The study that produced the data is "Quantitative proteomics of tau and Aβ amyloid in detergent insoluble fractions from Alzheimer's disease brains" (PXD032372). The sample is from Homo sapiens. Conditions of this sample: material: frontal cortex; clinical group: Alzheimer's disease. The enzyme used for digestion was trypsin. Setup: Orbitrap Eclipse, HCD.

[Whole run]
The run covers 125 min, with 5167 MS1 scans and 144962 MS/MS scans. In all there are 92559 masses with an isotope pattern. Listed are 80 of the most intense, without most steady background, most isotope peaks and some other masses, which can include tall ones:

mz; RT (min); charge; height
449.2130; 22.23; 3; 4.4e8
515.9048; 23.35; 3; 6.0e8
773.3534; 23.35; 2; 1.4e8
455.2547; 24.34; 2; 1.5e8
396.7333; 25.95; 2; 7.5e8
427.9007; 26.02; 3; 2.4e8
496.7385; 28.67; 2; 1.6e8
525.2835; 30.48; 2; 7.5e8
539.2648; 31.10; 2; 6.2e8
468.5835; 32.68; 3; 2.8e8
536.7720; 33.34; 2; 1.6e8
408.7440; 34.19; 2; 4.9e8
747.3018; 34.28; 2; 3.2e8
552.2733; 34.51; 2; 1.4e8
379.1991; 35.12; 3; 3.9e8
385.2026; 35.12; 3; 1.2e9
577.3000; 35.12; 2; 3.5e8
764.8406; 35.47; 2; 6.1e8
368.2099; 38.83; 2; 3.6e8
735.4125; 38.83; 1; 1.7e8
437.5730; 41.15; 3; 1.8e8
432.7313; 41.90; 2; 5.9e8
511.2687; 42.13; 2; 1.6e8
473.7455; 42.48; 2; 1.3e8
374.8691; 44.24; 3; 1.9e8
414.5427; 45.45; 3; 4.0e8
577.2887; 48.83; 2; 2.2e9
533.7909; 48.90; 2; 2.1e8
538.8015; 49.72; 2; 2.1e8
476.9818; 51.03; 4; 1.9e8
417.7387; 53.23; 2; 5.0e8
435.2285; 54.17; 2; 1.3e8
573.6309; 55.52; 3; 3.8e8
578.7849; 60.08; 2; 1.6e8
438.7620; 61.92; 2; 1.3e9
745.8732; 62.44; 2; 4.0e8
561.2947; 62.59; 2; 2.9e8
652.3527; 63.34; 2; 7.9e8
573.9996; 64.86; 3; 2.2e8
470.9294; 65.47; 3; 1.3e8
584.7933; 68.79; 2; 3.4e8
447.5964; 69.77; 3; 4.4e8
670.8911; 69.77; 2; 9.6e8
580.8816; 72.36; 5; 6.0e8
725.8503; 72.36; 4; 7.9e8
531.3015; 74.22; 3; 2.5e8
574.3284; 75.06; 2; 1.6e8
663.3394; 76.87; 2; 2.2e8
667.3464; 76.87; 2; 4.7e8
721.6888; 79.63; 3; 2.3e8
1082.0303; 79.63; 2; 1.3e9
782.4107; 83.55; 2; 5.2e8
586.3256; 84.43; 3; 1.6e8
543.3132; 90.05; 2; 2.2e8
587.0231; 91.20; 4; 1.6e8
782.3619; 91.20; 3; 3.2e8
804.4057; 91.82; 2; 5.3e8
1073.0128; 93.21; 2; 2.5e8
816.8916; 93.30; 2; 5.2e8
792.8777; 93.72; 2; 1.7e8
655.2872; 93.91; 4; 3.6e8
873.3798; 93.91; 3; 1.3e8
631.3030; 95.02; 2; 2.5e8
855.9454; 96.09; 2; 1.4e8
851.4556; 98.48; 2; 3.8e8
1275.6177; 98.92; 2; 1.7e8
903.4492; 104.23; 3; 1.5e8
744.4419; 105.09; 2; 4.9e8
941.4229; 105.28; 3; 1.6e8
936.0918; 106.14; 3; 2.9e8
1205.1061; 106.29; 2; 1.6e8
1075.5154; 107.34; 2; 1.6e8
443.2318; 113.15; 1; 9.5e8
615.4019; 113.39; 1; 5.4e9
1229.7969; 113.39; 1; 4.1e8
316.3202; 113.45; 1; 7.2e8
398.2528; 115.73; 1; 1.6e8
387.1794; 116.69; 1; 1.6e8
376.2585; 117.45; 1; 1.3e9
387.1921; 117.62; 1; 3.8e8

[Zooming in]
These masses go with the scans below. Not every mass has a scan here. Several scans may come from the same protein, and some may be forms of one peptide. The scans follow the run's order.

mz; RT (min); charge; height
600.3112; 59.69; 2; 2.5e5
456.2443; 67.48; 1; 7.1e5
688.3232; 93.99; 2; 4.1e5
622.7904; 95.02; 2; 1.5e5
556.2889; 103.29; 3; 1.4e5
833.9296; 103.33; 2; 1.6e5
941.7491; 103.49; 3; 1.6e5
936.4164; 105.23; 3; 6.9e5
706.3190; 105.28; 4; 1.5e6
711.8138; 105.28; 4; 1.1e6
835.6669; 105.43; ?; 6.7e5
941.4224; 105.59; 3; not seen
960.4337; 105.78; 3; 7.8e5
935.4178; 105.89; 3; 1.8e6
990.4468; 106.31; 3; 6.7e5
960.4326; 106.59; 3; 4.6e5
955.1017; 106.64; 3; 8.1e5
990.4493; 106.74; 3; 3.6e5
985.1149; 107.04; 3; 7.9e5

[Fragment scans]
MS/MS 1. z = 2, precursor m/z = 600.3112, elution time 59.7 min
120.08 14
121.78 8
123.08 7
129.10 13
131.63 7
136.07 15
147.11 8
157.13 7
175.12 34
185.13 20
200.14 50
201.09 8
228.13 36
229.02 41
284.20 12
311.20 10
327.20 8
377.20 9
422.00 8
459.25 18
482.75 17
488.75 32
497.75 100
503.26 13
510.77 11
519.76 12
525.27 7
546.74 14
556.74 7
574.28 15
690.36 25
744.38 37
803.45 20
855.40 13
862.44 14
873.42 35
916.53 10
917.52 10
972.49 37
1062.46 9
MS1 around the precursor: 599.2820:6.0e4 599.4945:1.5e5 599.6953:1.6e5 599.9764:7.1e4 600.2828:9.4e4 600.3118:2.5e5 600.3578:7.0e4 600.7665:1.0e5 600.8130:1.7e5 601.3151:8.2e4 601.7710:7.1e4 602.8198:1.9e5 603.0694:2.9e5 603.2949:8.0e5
Assignments:
| m/z | ion |
|---|---|
| 120.08 | imm. F |
| 175.12 | y1 |
| 200.14 | a2 |
| 228.13 | b2 |
| 327.20 | b3 |
| 459.25 | y3 |
| 574.28 | y4 |
| 744.38 | y6 |
| 855.40 | y7-18 |
| 873.42 | y7 |
| 972.49 | y8 |
Top candidate: NLVEGLDFHR
Certainty: 99%
Protein: Calcium/calmodulin-dependent protein kinase type II subunit alpha (CAMK2A, Q9UQM7)

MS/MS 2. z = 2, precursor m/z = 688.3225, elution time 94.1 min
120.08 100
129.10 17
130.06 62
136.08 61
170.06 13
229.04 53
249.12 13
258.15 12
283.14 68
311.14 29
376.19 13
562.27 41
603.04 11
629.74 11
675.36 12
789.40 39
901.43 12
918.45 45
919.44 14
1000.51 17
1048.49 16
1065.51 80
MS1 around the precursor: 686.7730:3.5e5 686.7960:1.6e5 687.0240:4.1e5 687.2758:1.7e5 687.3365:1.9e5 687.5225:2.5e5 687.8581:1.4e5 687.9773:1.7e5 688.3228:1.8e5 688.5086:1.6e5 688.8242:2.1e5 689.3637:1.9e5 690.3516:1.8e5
Assignments:
| m/z | ion |
|---|---|
| 120.08 | imm. F |
| 136.08 | imm. Y |
| 283.14 | a2 |
| 311.14 | b2 |
| 376.19 | y3 |
| 562.27 | y4 |
| 675.36 | y5 |
| 789.40 | y6 |
| 901.43 | y7-17 |
| 918.45 | y7 |
| 1048.49 | y8-17 |
| 1065.51 | y8 |
Top candidate: FYFENLWSRN
Certainty: 99%
Protein: Calcium/calmodulin-dependent protein kinase type II subunit alpha (CAMK2A, Q9UQM7)

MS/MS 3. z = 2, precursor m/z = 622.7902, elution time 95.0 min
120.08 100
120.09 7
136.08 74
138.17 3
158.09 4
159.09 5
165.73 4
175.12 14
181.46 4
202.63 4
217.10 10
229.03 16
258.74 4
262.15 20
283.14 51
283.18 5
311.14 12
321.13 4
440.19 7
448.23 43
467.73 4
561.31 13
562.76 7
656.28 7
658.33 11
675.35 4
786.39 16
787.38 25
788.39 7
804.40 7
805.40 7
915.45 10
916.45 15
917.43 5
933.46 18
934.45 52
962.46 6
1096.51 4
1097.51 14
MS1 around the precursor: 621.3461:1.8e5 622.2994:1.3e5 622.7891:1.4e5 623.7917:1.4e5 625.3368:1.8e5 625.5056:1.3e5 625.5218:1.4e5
Assignments: no ion series assigned
Top candidate: unidentified

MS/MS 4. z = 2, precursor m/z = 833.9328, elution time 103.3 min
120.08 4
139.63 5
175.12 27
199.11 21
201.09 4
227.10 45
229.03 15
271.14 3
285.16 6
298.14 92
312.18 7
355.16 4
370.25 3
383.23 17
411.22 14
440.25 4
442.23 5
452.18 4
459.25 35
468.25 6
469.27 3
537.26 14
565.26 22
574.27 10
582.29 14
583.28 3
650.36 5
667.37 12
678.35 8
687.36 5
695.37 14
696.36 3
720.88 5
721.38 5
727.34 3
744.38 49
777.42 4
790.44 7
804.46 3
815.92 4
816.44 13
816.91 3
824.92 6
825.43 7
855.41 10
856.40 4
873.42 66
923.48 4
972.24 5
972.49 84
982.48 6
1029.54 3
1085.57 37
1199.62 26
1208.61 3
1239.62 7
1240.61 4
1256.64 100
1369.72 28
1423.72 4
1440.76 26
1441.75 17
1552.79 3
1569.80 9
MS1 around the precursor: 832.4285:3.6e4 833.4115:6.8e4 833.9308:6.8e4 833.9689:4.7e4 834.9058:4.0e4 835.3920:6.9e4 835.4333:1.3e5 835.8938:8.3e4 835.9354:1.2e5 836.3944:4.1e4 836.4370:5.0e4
Against scan 1, the neutral mass is about 467.24 Da heavier. Shared peaks include scan 1's y1, y3, y4, y6, y7 and y8. Shifted by that mass: scan 1's b2 to 695.37 (b7 here).
Assignments:
| m/z | ion |
|---|---|
| 120.08 | imm. F |
| 175.12 | y1 |
| 199.11 | a2 |
| 201.09 | internal-EA |
| 227.10 | b2 |
| 285.16 | internal-LGN |
| 298.14 | b3 |
| 312.18 | y2 |
| 383.23 | a4 |
| 411.22 | b4 |
| 459.25 | y3 |
| 468.25 | b5 |
| 565.26 | b6-17 |
| 574.27 | y4 |
| 582.29 | b6 |
| 667.37 | a7 |
| 687.36 | y5 |
| 695.37 | b7 |
| 720.88 | y13(2+) |
| 744.38 | y6 |
| 824.92 | parent-18(2+) |
| 825.43 | parent-18(2+) isotope |
| 855.41 | y7-18 |
| 856.40 | y7-17 |
| 873.42 | y7 |
| 923.48 | b9 |
| 972.49 | y8 |
| 1085.57 | y9 |
| 1199.62 | y10 |
| 1208.61 | b12 |
| 1256.64 | y11 |
| 1369.72 | y12 |
| 1423.72 | y13-17 |
| 1440.76 | y13 |
| 1569.80 | y14 |
Top candidate: PEALGNLVEGLDFHR
Certainty: 99%
Protein: Calcium/calmodulin-dependent protein kinase type II subunit alpha (CAMK2A, Q9UQM7)

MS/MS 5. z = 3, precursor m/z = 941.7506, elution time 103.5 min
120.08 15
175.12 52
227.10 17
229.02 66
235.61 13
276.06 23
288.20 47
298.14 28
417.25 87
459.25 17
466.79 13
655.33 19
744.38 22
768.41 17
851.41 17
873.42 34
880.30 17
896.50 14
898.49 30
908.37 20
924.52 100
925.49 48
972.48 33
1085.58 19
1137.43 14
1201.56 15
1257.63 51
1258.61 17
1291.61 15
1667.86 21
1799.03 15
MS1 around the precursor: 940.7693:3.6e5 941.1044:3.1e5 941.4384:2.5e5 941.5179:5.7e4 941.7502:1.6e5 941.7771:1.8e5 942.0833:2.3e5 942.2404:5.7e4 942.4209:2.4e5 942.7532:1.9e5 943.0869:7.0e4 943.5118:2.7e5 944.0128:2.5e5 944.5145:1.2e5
Assignments:
| m/z | ion |
|---|---|
| 120.08 | imm. F |
| 175.12 | y1 |
| 298.14 | internal-PEA |
| 459.25 | y3 |
| 744.38 | y6 |
| 873.42 | y7 |
| 880.30 | b8 |
| 972.48 | y8 |
| 1085.58 | y9 |
| 1257.63 | y11 |
| 1258.61 | y23(2+) |
| 1667.86 | y15 |
Top candidate: M(+15.99)C(+57.02)DPGMTAFEPEALGN(+0.98)LVEGLDFHR
Certainty: 50%
Other contenders: MC(+57.02)DP(+15.99)GMTAFEPEALGN(+0.98)LVEGLDFHR (25%); MC(+57.02)DPGM(+15.99)TAFEPEALGN(+0.98)LVEGLDFHR (15%)
Protein: Calcium/calmodulin-dependent protein kinase type II subunit alpha (CAMK2A, Q9UQM7)

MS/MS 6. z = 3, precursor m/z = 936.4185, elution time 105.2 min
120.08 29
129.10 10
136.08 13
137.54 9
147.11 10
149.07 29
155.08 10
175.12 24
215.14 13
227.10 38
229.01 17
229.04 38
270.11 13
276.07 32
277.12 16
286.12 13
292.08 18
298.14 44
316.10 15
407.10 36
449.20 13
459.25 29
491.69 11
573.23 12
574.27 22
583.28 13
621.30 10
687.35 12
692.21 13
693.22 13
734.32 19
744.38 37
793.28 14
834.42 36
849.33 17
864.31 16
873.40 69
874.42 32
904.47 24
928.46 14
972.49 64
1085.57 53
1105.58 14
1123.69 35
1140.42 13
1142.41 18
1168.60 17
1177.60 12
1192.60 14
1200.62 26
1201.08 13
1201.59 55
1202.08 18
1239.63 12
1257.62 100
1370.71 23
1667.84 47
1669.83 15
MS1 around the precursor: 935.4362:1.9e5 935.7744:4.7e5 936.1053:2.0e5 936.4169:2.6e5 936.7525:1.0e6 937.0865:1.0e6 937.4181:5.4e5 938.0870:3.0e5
Relative to scan 4, the neutral mass is about 1140.38 Da heavier. Recurring here: that scan's y1, y3, y4, y5, y6, y7, y8 and y9.
Assignments:
| m/z | ion |
|---|---|
| 120.08 | imm. F |
| 155.08 | internal-PG |
| 175.12 | y1 |
| 227.10 | internal-EP |
| 270.11 | internal-DPG |
| 276.07 | internal-C(+57.02)D |
| 277.12 | internal-FE |
| 286.12 | internal-PGM |
| 292.08 | b2 |
| 298.14 | internal-PEA |
| 407.10 | b3 |
| 459.25 | y3 |
| 574.27 | y4 |
| 687.35 | y5 |
| 692.21 | b6 |
| 744.38 | y6 |
| 793.28 | b7 |
| 834.42 | y15(2+) |
| 864.31 | b8 |
| 873.40 | y7 |
| 972.49 | y8 |
| 1085.57 | y9 |
| 1140.42 | b10 |
| 1200.62 | y10 |
| 1201.08 | y22(2+) |
| 1239.63 | y11-18 |
| 1257.62 | y11 |
| 1370.71 | y12 |
| 1667.84 | y15 |
Top candidate: MC(+57.02)DPGMTAFEPEALGN(+0.98)LVEGLDFHR
Certainty: 98%
Protein: Calcium/calmodulin-dependent protein kinase type II subunit alpha (CAMK2A, Q9UQM7)

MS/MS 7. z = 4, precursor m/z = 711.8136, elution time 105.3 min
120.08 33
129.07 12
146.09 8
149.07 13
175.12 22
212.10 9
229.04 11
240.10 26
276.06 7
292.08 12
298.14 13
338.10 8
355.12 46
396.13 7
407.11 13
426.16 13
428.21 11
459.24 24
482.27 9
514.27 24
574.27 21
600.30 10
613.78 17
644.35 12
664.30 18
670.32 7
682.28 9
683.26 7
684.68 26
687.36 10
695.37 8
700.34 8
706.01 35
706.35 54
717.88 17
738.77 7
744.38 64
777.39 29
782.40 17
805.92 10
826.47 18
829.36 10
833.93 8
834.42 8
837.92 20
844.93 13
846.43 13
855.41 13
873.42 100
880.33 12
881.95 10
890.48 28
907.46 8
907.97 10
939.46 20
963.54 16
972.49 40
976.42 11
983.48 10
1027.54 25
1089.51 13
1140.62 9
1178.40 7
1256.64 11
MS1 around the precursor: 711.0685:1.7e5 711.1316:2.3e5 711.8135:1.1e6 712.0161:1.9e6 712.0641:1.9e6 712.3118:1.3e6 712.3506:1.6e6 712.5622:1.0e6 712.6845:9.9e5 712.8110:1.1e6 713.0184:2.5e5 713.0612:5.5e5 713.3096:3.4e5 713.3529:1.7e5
Relative to scan 6, this peptide measures about 36.99 Da heavier. The peaks in common include scan 6's b3, y1, y3, y4, y5, y6, y7 and y8.
Assignments:
| m/z | ion |
|---|---|
| 120.08 | imm. F |
| 175.12 | y1 |
| 292.08 | b2 |
| 298.14 | internal-PEA |
| 407.11 | b3 |
| 428.21 | y7-18(2+) |
| 459.24 | y3 |
| 574.27 | y4 |
| 600.30 | y10(2+) |
| 670.32 | y5-17 |
| 687.36 | y5 |
| 744.38 | y6 |
| 833.93 | y15(2+) |
| 855.41 | y7-18 |
| 873.42 | y7 |
| 972.49 | y8 |
| 1178.40 | b10 |
| 1256.64 | y11 |
Top candidate: MC(+57.02)DP(+15.99)GMTAFEPEALGNLVEGLDFHR and a sodium ion in place of a proton (+21.982 Da), position not fixed by the fragments
Certainty: 60%
Other contenders: MC(+57.02)DPGM(+15.99)TAFEPEALGNLVEGLDFHR with a sodium ion in place of a proton (+21.982 Da) (unlocalised) (25%)
Protein: Calcium/calmodulin-dependent protein kinase type II subunit alpha (CAMK2A, Q9UQM7)

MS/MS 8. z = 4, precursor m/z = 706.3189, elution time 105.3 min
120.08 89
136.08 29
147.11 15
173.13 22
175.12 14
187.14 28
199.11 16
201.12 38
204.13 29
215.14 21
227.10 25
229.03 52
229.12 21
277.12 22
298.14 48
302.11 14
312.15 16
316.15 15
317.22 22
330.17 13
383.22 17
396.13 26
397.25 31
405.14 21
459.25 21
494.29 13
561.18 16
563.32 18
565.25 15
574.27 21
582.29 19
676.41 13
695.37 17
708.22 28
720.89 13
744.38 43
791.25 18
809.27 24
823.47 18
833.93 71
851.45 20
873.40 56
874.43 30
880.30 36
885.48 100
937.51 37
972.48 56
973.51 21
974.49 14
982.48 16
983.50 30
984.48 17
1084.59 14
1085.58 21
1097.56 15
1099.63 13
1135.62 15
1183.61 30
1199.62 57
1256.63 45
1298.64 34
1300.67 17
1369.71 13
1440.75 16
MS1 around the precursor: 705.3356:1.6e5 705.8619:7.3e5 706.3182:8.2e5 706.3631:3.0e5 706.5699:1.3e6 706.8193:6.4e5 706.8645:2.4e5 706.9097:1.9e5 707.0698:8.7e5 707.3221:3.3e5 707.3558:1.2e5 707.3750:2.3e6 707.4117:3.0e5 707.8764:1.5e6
Relative to scan 6, this peptide measures about 15.01 Da heavier. Shared peaks include scan 6's y1, y3, y4, y6, y8 and y9.
Assignments:
| m/z | ion |
|---|---|
| 120.08 | imm. F |
| 175.12 | y1 |
| 298.14 | internal-PEA |
| 459.25 | y3 |
| 574.27 | y4 |
| 582.29 | internal-PEALGN |
| 708.22 | b6 |
| 720.89 | y13(2+) |
| 744.38 | y6 |
| 791.25 | b7-18 |
| 809.27 | b7 |
| 833.93 | y15(2+) |
| 880.30 | b8 |
| 972.48 | y8 |
| 1085.58 | y9 |
| 1199.62 | y10 |
| 1256.63 | y11 |
| 1369.71 | y12 |
| 1440.75 | y13 |
Top candidate: M(+15.99)C(+57.02)DPGMTAFEPEALGNLVEGLDFHR
Certainty: 60%
Other contenders: MC(+57.02)DPGM(+15.99)TAFEPEALGNLVEGLDFHR (40%)
Protein: Calcium/calmodulin-dependent protein kinase type II subunit alpha (CAMK2A, Q9UQM7)

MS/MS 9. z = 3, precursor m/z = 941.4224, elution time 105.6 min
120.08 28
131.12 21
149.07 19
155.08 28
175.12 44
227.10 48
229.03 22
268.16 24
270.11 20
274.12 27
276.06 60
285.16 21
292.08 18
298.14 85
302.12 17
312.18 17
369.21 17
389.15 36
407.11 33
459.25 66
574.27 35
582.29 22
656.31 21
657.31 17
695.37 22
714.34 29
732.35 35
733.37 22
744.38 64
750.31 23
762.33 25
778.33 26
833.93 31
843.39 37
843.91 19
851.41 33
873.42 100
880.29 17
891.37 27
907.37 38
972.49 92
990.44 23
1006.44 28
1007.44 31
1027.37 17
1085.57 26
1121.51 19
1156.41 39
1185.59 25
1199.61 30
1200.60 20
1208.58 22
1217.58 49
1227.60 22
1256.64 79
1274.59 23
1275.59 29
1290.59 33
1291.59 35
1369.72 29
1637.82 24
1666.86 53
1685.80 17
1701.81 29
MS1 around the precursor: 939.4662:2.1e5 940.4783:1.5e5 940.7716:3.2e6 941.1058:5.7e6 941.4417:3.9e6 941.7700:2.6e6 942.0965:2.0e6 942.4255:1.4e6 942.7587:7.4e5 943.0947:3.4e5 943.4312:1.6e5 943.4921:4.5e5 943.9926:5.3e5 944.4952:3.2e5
Relative to scan 6, the neutral mass is about 15.01 Da heavier. Shared peaks include scan 6's b3, y1, y3, y4, y6, y7, y8 and y9. Moved by the same mass, divided by the ion's charge: that scan's y22(2+) to 1208.58.
Assignments:
| m/z | ion |
|---|---|
| 120.08 | imm. F |
| 155.08 | internal-PG |
| 175.12 | y1 |
| 227.10 | internal-EP |
| 270.11 | internal-DPG |
| 276.06 | internal-C(+57.02)D |
| 285.16 | internal-LGN |
| 292.08 | b2 |
| 298.14 | internal-PEA |
| 302.12 | internal-PGM(+15.99) |
| 312.18 | y2 |
| 407.11 | b3 |
| 459.25 | y3 |
| 574.27 | y4 |
| 582.29 | internal-PEALGN |
| 744.38 | y6 |
| 833.93 | y15(2+) |
| 873.42 | y7 |
| 880.29 | b8 |
| 972.49 | y8 |
| 1027.37 | b9 |
| 1085.57 | y9 |
| 1156.41 | b10 |
| 1199.61 | y10 |
| 1208.58 | y22(2+) |
| 1256.64 | y11 |
| 1369.72 | y12 |
| 1666.86 | y15 |
Top candidate: MC(+57.02)DPGM(+15.99)TAFEPEALGNLVEGLDFHR
Certainty: 99%
Protein: Calcium/calmodulin-dependent protein kinase type II subunit alpha (CAMK2A, Q9UQM7)

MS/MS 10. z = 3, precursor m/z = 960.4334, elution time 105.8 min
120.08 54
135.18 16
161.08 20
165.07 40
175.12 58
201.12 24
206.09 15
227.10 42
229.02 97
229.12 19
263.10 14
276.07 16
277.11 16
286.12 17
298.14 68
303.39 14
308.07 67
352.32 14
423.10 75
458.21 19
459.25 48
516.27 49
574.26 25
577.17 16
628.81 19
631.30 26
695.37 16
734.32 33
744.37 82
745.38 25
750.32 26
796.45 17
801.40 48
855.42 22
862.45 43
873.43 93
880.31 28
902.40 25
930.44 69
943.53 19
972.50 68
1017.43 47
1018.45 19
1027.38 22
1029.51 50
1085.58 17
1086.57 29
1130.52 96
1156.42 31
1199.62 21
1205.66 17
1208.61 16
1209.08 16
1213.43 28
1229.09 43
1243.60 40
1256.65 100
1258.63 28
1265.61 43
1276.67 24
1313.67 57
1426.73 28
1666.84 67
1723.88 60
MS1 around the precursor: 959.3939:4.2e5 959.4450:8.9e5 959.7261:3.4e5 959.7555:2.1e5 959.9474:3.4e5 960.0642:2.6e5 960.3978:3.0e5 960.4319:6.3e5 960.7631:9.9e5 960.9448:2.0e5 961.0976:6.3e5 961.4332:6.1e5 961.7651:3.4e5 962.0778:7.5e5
Against scan 9, the neutral mass is about 57.03 Da heavier. Shared peaks include that scan's b8, b9, b10 and y1. Moved by the same mass: scan 9's y3 to 516.27, y4 to 631.30, y6 to 801.40, y7 to 930.44, y8 to 1029.51.
Assignments:
| m/z | ion |
|---|---|
| 120.08 | imm. F |
| 175.12 | y1 |
| 201.12 | internal-VE-28 |
| 227.10 | internal-EP |
| 229.12 | internal-VE |
| 263.10 | internal-DF |
| 276.07 | internal-C(+57.02)D |
| 286.12 | internal-PGM |
| 298.14 | internal-PEA |
| 308.07 | b2 |
| 423.10 | b3 |
| 458.21 | internal-PGMTA |
| 516.27 | y3 |
| 577.17 | b5 |
| 628.81 | y10(2+) |
| 631.30 | y4 |
| 744.37 | y5 |
| 801.40 | y6 |
| 862.45 | y15(2+) |
| 880.31 | b8 |
| 930.44 | y7 |
| 1027.38 | b9 |
| 1029.51 | y8 |
| 1156.42 | b10 |
| 1229.09 | y22(2+) |
| 1256.65 | y10 |
| 1313.67 | y11 |
| 1426.73 | y12 |
| 1723.88 | y15 |
Top candidate: M(+15.99)C(+57.02)DPGMTAFEPEALGNLVEGLDFH(+57.02)R
Certainty: 50%
Other contenders: M(+15.99)C(+57.02)DPGMTAFEPEALGNLVEGLD(+57.02)FHR (15%)
Protein: Calcium/calmodulin-dependent protein kinase type II subunit alpha (CAMK2A, Q9UQM7), if the peptide is right

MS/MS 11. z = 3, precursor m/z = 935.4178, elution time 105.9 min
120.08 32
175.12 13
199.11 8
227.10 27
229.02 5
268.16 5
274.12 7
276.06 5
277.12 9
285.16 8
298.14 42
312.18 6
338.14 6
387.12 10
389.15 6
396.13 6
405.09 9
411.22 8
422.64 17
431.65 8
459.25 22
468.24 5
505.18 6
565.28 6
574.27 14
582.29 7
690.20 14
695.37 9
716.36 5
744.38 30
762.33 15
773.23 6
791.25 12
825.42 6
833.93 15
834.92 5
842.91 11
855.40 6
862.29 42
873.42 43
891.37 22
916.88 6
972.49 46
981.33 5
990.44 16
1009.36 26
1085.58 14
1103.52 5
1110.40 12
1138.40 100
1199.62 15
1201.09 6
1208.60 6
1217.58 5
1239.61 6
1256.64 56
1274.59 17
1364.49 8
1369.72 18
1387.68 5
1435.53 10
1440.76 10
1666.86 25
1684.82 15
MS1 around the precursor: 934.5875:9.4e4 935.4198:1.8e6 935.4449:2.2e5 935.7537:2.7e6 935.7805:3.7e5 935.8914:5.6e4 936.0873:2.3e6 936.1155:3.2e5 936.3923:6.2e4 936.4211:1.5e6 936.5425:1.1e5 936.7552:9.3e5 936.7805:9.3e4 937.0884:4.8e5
Relative to scan 9, this peptide measures about 18.01 Da lighter. Recurring here: that scan's y7, y8, y9, y10, y11, y12, y15 and y15(2+). Moved by the same mass: scan 9's b8 to 862.29, b9 to 1009.36, b10 to 1138.40.
Assignments:
| m/z | ion |
|---|---|
| 120.08 | imm. F |
| 175.12 | y1 |
| 199.11 | internal-EP-28 |
| 227.10 | internal-EP |
| 277.12 | internal-FE |
| 285.16 | internal-LGN |
| 298.14 | internal-PEA |
| 312.18 | y2 |
| 405.09 | b3 |
| 411.22 | internal-PEAL |
| 459.25 | y3 |
| 468.24 | internal-PEALG |
| 574.27 | y4 |
| 582.29 | internal-PEALGN |
| 690.20 | b6 |
| 744.38 | y6 |
| 773.23 | b7-18 |
| 791.25 | b7 |
| 825.42 | y15-17(2+) |
| 833.93 | y15(2+) |
| 855.40 | y7-18 |
| 862.29 | b8 |
| 873.42 | y7 |
| 972.49 | y8 |
| 1009.36 | b9 |
| 1085.58 | y9 |
| 1110.40 | a10 |
| 1138.40 | b10 |
| 1199.62 | y10 |
| 1239.61 | y11-17 |
| 1256.64 | y11 |
| 1364.49 | b12 |
| 1369.72 | y12 |
| 1435.53 | b13 |
| 1440.76 | y13 |
| 1666.86 | y15 |
Top candidate: M(+15.99)C(+57.02)D(-18.01)PGMTAFEPEALGNLVEGLDFHR
Certainty: 80%
Other contenders: M(+15.99)C(+57.02)DPGMT(-18.01)AFEPEALGNLVEGLDFHR (10%)
Protein: Calcium/calmodulin-dependent protein kinase type II subunit alpha (CAMK2A, Q9UQM7)

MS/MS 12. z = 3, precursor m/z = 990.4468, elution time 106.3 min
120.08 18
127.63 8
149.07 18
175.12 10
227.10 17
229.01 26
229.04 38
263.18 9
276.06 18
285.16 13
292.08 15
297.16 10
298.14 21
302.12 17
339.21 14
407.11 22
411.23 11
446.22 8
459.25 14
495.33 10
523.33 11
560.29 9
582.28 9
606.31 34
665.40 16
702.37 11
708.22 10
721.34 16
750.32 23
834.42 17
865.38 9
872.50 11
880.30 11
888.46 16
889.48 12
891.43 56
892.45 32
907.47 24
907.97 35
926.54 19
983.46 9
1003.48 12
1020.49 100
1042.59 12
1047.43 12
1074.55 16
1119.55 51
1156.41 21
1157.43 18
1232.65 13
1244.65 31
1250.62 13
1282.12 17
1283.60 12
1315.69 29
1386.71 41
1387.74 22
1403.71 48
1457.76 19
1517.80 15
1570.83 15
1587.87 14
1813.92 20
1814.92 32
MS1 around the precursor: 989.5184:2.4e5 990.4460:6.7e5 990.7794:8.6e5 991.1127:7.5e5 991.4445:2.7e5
Compared with scan 9, the neutral mass is about 147.07 Da heavier. The peaks in common include that scan's b2, b3, b8 and b10. Shifted by that mass: that scan's y2 to 459.25 (y3 here), y3 to 606.31 (y4 here), y4 to 721.34 (y5 here), y6 to 891.43 (y7 here), y7 to 1020.49 (y8 here).
Assignments:
| m/z | ion |
|---|---|
| 120.08 | imm. F |
| 227.10 | internal-EP |
| 276.06 | internal-C(+57.02)D |
| 285.16 | internal-LGN |
| 292.08 | b2 |
| 298.14 | internal-PEA |
| 302.12 | internal-P(+15.99)GM |
| 407.11 | b3 |
| 459.25 | y3 |
| 560.29 | y9(2+) |
| 606.31 | y4 |
| 702.37 | y12(2+) |
| 708.22 | b6 |
| 721.34 | y5 |
| 834.42 | y6 |
| 880.30 | b8 |
| 891.43 | y7 |
| 907.47 | y16(2+) |
| 907.97 | y16(2+) isotope |
| 1020.49 | y8 |
| 1119.55 | y9 |
| 1156.41 | b10 |
| 1232.65 | y10 |
| 1282.12 | y23(2+) |
| 1403.71 | y12 |
| 1570.83 | y14-17 |
| 1813.92 | y16 |
| 1814.92 | y16 isotope |
Top candidate: MC(+57.02)DP(+15.99)GMTAFEPEALGNLVEGLDFHRF
Certainty: 60%
Other contenders: MC(+57.02)DPGM(+15.99)TAFEPEALGNLVEGLDFHRF (40%)
Protein: Calcium/calmodulin-dependent protein kinase type II subunit alpha (CAMK2A, Q9UQM7)

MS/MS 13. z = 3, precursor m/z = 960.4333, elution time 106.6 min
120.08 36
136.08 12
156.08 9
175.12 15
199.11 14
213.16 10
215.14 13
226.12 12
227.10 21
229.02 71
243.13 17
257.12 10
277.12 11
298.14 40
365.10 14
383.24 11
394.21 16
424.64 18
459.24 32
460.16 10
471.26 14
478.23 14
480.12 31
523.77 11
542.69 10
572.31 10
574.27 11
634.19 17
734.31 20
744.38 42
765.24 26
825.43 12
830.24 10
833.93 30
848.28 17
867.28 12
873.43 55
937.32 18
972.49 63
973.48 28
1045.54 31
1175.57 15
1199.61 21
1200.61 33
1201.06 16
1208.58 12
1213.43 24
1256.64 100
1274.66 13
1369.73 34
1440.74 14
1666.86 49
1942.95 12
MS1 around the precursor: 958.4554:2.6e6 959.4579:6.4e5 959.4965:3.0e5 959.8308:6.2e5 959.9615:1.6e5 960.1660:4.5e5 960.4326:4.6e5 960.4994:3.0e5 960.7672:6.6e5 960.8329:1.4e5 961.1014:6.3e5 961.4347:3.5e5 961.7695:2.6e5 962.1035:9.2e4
Compared with scan 9, this peptide measures about 57.03 Da heavier. Recurring here: that scan's y6, y7, y8, y10, y11, y12, y15 and y15(2+). Moved by the same mass: that scan's b8 to 937.32, b10 to 1213.43.
Assignments:
| m/z | ion |
|---|---|
| 120.08 | imm. F |
| 175.12 | y1 |
| 199.11 | internal-EP-28 |
| 213.16 | internal-LV |
| 227.10 | internal-EP |
| 277.12 | internal-FE |
| 298.14 | internal-PEA |
| 365.10 | b2 |
| 459.24 | y3 |
| 478.23 | y8-17(2+) |
| 480.12 | b3 |
| 574.27 | y4 |
| 634.19 | b5 |
| 744.38 | y6 |
| 765.24 | b6 |
| 825.43 | y15-17(2+) |
| 833.93 | y15(2+) |
| 848.28 | b7-18 |
| 873.43 | y7 |
| 937.32 | b8 |
| 972.49 | y8 |
| 1199.61 | y10 |
| 1200.61 | y22(2+) |
| 1213.43 | b10 |
| 1256.64 | y11 |
| 1369.73 | y12 |
| 1440.74 | y13 |
| 1666.86 | y15 |
| 1942.95 | y17 |
Top candidate: (+57.02)-M(+15.99)C(+57.02)DPGMTAFEPEALGNLVEGLDFHR
Certainty: 85%
Protein: Calcium/calmodulin-dependent protein kinase type II subunit alpha (CAMK2A, Q9UQM7)

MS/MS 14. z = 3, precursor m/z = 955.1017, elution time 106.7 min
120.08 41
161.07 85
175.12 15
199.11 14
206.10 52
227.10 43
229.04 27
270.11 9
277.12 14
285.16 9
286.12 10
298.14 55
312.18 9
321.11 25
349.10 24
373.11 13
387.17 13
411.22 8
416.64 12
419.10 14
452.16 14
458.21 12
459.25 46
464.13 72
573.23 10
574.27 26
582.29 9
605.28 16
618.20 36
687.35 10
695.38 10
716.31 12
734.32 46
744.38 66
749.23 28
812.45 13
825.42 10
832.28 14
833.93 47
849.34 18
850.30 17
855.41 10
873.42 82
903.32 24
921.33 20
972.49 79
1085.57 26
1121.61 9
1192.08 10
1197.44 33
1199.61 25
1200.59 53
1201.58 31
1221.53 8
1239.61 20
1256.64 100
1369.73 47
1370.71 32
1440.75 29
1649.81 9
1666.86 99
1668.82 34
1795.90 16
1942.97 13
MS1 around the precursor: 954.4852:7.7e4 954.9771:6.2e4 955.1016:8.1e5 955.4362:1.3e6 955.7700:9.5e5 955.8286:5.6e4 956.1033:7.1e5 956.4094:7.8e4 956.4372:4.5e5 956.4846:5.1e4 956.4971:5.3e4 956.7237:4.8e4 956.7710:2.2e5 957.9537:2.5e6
Relative to scan 13, this peptide measures about 15.99 Da lighter. The peaks in common include that scan's y10, y11, y12, y13, y15, y15(2+), y17 and y22(2+). Moved by the same mass: scan 13's b2 to 349.10, b3 to 464.13, b5 to 618.20, b6 to 749.23, b8 to 921.33.
Assignments:
| m/z | ion |
|---|---|
| 120.08 | imm. F |
| 161.07 | a1 |
| 175.12 | y1 |
| 199.11 | internal-EP-28 |
| 227.10 | internal-EP |
| 270.11 | internal-DPG |
| 277.12 | internal-FE |
| 285.16 | internal-LGN |
| 286.12 | internal-PGM |
| 298.14 | internal-PEA |
| 312.18 | y2 |
| 321.11 | a2 |
| 349.10 | b2 |
| 387.17 | internal-PGMT |
| 411.22 | internal-PEAL |
| 458.21 | internal-PGMTA |
| 459.25 | y3 |
| 464.13 | b3 |
| 574.27 | y4 |
| 582.29 | internal-PEALGN |
| 605.28 | internal-PGMTAF |
| 618.20 | b5 |
| 687.35 | y5 |
| 744.38 | y6 |
| 749.23 | b6 |
| 825.42 | y15-17(2+) |
| 832.28 | b7-18 |
| 833.93 | y15(2+) |
| 850.30 | b7 |
| 855.41 | y7-18 |
| 873.42 | y7 |
| 903.32 | b8-18 |
| 921.33 | b8 |
| 972.49 | y8 |
| 1085.57 | y9 |
| 1192.08 | y22-17(2+) |
| 1197.44 | b10 |
| 1199.61 | y10 |
| 1200.59 | y22(2+) |
| 1239.61 | y11-17 |
| 1256.64 | y11 |
| 1369.73 | y12 |
| 1440.75 | y13 |
| 1649.81 | y15-17 |
| 1666.86 | y15 |
| 1795.90 | y16 |
| 1942.97 | y17 |
Top candidate: (+57.02)-MC(+57.02)DPGMTAFEPEALGNLVEGLDFHR
Certainty: 75%
Other contenders: M(+57.02)C(+57.02)DPGMTAFEPEALGNLVEGLDFHR (15%)
Protein: Calcium/calmodulin-dependent protein kinase type II subunit alpha (CAMK2A, Q9UQM7)

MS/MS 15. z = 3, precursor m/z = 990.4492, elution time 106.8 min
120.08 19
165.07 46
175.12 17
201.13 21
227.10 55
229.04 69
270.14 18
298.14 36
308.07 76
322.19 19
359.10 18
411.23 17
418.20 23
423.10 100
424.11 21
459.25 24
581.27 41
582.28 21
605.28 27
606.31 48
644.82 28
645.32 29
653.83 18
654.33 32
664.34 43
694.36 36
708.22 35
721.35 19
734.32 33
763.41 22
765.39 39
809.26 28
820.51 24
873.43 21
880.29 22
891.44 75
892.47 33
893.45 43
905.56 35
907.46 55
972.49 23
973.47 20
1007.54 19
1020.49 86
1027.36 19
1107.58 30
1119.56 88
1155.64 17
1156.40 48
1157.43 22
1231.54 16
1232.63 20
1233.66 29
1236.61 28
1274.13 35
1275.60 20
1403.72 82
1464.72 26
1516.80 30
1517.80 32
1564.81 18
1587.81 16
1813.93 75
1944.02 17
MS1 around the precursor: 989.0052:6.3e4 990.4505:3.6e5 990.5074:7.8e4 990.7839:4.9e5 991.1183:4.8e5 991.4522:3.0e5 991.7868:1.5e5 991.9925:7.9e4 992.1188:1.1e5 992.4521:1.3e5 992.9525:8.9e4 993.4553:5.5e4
Against scan 9, this peptide measures about 147.08 Da heavier. Shared peaks include scan 9's b8, b9 and b10. Shifted by that mass: that scan's y2 to 459.25 (y3 here), y3 to 606.31 (y4 here), y4 to 721.35 (y5 here), y6 to 891.44 (y7 here), y7 to 1020.49 (y8 here).
Assignments:
| m/z | ion |
|---|---|
| 120.08 | imm. F |
| 227.10 | internal-EP |
| 298.14 | internal-PEA |
| 308.07 | b2 |
| 322.19 | y2 |
| 359.10 | b3-64 |
| 411.23 | internal-PEAL |
| 423.10 | b3 |
| 459.25 | y3 |
| 582.28 | internal-PEALGN |
| 605.28 | internal-PGMTAF |
| 606.31 | y4 |
| 708.22 | b6 |
| 721.35 | y5 |
| 809.26 | b7 |
| 873.43 | y7-18 |
| 880.29 | b8 |
| 891.44 | y7 |
| 907.46 | y16(2+) |
| 1020.49 | y8 |
| 1027.36 | b9 |
| 1119.56 | y9 |
| 1156.40 | b10 |
| 1232.63 | y10 |
| 1274.13 | y23(2+) |
| 1403.72 | y12 |
| 1516.80 | y13 |
| 1517.80 | y13 isotope |
| 1587.81 | y14 |
| 1813.93 | y16 |
Top candidate: M(+15.99)C(+57.02)DPGMTAFEPEALGNLVEGLDFHRF
Certainty: 99%
Protein: Calcium/calmodulin-dependent protein kinase type II subunit alpha (CAMK2A, Q9UQM7)

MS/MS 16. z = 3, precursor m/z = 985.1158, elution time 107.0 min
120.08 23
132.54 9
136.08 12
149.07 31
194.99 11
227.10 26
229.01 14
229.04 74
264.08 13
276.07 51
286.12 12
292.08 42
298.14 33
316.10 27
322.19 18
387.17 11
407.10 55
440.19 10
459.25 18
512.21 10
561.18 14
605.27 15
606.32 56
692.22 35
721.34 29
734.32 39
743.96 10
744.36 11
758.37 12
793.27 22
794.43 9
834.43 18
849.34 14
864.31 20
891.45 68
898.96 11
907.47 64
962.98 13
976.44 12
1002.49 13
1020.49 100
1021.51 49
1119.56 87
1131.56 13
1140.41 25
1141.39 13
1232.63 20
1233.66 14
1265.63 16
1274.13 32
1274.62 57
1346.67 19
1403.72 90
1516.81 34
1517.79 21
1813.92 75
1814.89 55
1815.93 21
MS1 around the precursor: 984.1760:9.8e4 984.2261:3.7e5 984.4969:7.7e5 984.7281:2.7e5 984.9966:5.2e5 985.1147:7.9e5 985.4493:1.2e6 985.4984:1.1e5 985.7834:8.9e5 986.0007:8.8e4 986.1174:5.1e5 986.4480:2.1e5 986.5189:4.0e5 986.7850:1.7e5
Against scan 15, this peptide measures about 16.00 Da lighter. The peaks in common include that scan's y8, y9, y10, y12, y13, y16, y16(2+) and y23(2+). Moved by the same mass: scan 15's b2 to 292.08, b3 to 407.10, b6 to 692.22, b7 to 793.27, b8 to 864.31.
Assignments:
| m/z | ion |
|---|---|
| 120.08 | imm. F |
| 227.10 | internal-EP |
| 264.08 | a2 |
| 276.07 | internal-C(+57.02)D |
| 286.12 | internal-PGM |
| 292.08 | b2 |
| 298.14 | internal-PEA |
| 322.19 | y2 |
| 387.17 | internal-PGMT |
| 407.10 | b3 |
| 459.25 | y3 |
| 561.18 | b5 |
| 606.32 | y4 |
| 692.22 | b6 |
| 721.34 | y5 |
| 793.27 | b7 |
| 834.43 | y6 |
| 864.31 | b8 |
| 891.45 | y7 |
| 898.96 | y16-17(2+) |
| 907.47 | y16(2+) |
| 962.98 | y17-18(2+) |
| 1002.49 | y8-18 |
| 1020.49 | y8 |
| 1119.56 | y9 |
| 1131.56 | y20(2+) |
| 1140.41 | b10 |
| 1232.63 | y10 |
| 1265.63 | y23-17(2+) |
| 1274.13 | y23(2+) |
| 1346.67 | y11 |
| 1403.72 | y12 |
| 1516.81 | y13 |
| 1813.92 | y16 |
Top candidate: MC(+57.02)DPGMTAFEPEALGNLVEGLDFHRF
Certainty: 99%
Protein: Calcium/calmodulin-dependent protein kinase type II subunit alpha (CAMK2A, Q9UQM7)

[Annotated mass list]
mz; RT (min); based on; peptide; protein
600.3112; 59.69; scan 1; NLVEGLDFHR; CAMK2A
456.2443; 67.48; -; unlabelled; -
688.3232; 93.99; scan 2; FYFENLWSRN; CAMK2A
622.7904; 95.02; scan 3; unlabelled; -
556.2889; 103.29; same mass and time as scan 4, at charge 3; PEALGNLVEGLDFHR; CAMK2A
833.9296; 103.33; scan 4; PEALGNLVEGLDFHR; CAMK2A
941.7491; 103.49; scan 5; M(+15.99)C(+57.02)DPGMTAFEPEALGN(+0.98)LVEGLDFHR (site uncertain); CAMK2A
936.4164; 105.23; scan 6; MC(+57.02)DPGMTAFEPEALGN(+0.98)LVEGLDFHR; CAMK2A
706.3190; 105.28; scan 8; M(+15.99)C(+57.02)DPGMTAFEPEALGNLVEGLDFHR (site uncertain); CAMK2A
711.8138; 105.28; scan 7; MC(+57.02)DP(+15.99)GMTAFEPEALGNLVEGLDFHR with a sodium ion in place of a proton (+21.982 Da) (unlocalised) (site uncertain); CAMK2A
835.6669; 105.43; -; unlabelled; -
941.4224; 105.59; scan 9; MC(+57.02)DPGM(+15.99)TAFEPEALGNLVEGLDFHR; CAMK2A
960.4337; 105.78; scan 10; M(+15.99)C(+57.02)DPGMTAFEPEALGNLVEGLDFH(+57.02)R (uncertain); CAMK2A, if the peptide is right
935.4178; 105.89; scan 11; M(+15.99)C(+57.02)D(-18.01)PGMTAFEPEALGNLVEGLDFHR (site uncertain); CAMK2A
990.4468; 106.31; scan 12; MC(+57.02)DP(+15.99)GMTAFEPEALGNLVEGLDFHRF (site uncertain); CAMK2A
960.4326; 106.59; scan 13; (+57.02)-M(+15.99)C(+57.02)DPGMTAFEPEALGNLVEGLDFHR; CAMK2A
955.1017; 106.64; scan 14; (+57.02)-MC(+57.02)DPGMTAFEPEALGNLVEGLDFHR (site uncertain); CAMK2A
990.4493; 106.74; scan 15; M(+15.99)C(+57.02)DPGMTAFEPEALGNLVEGLDFHRF; CAMK2A
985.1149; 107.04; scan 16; MC(+57.02)DPGMTAFEPEALGNLVEGLDFHRF; CAMK2A

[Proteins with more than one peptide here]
- Scans 1, 2, 4, 5, 6, 7, 8, 9, 11, 12, 13, 14, 15 and 16: 5 peptides of Calcium/calmodulin-dependent protein kinase type II subunit alpha (CAMK2A, Q9UQM7). These scans cover residues 372-406 of its 478 residues. Scan 10 may belong here too.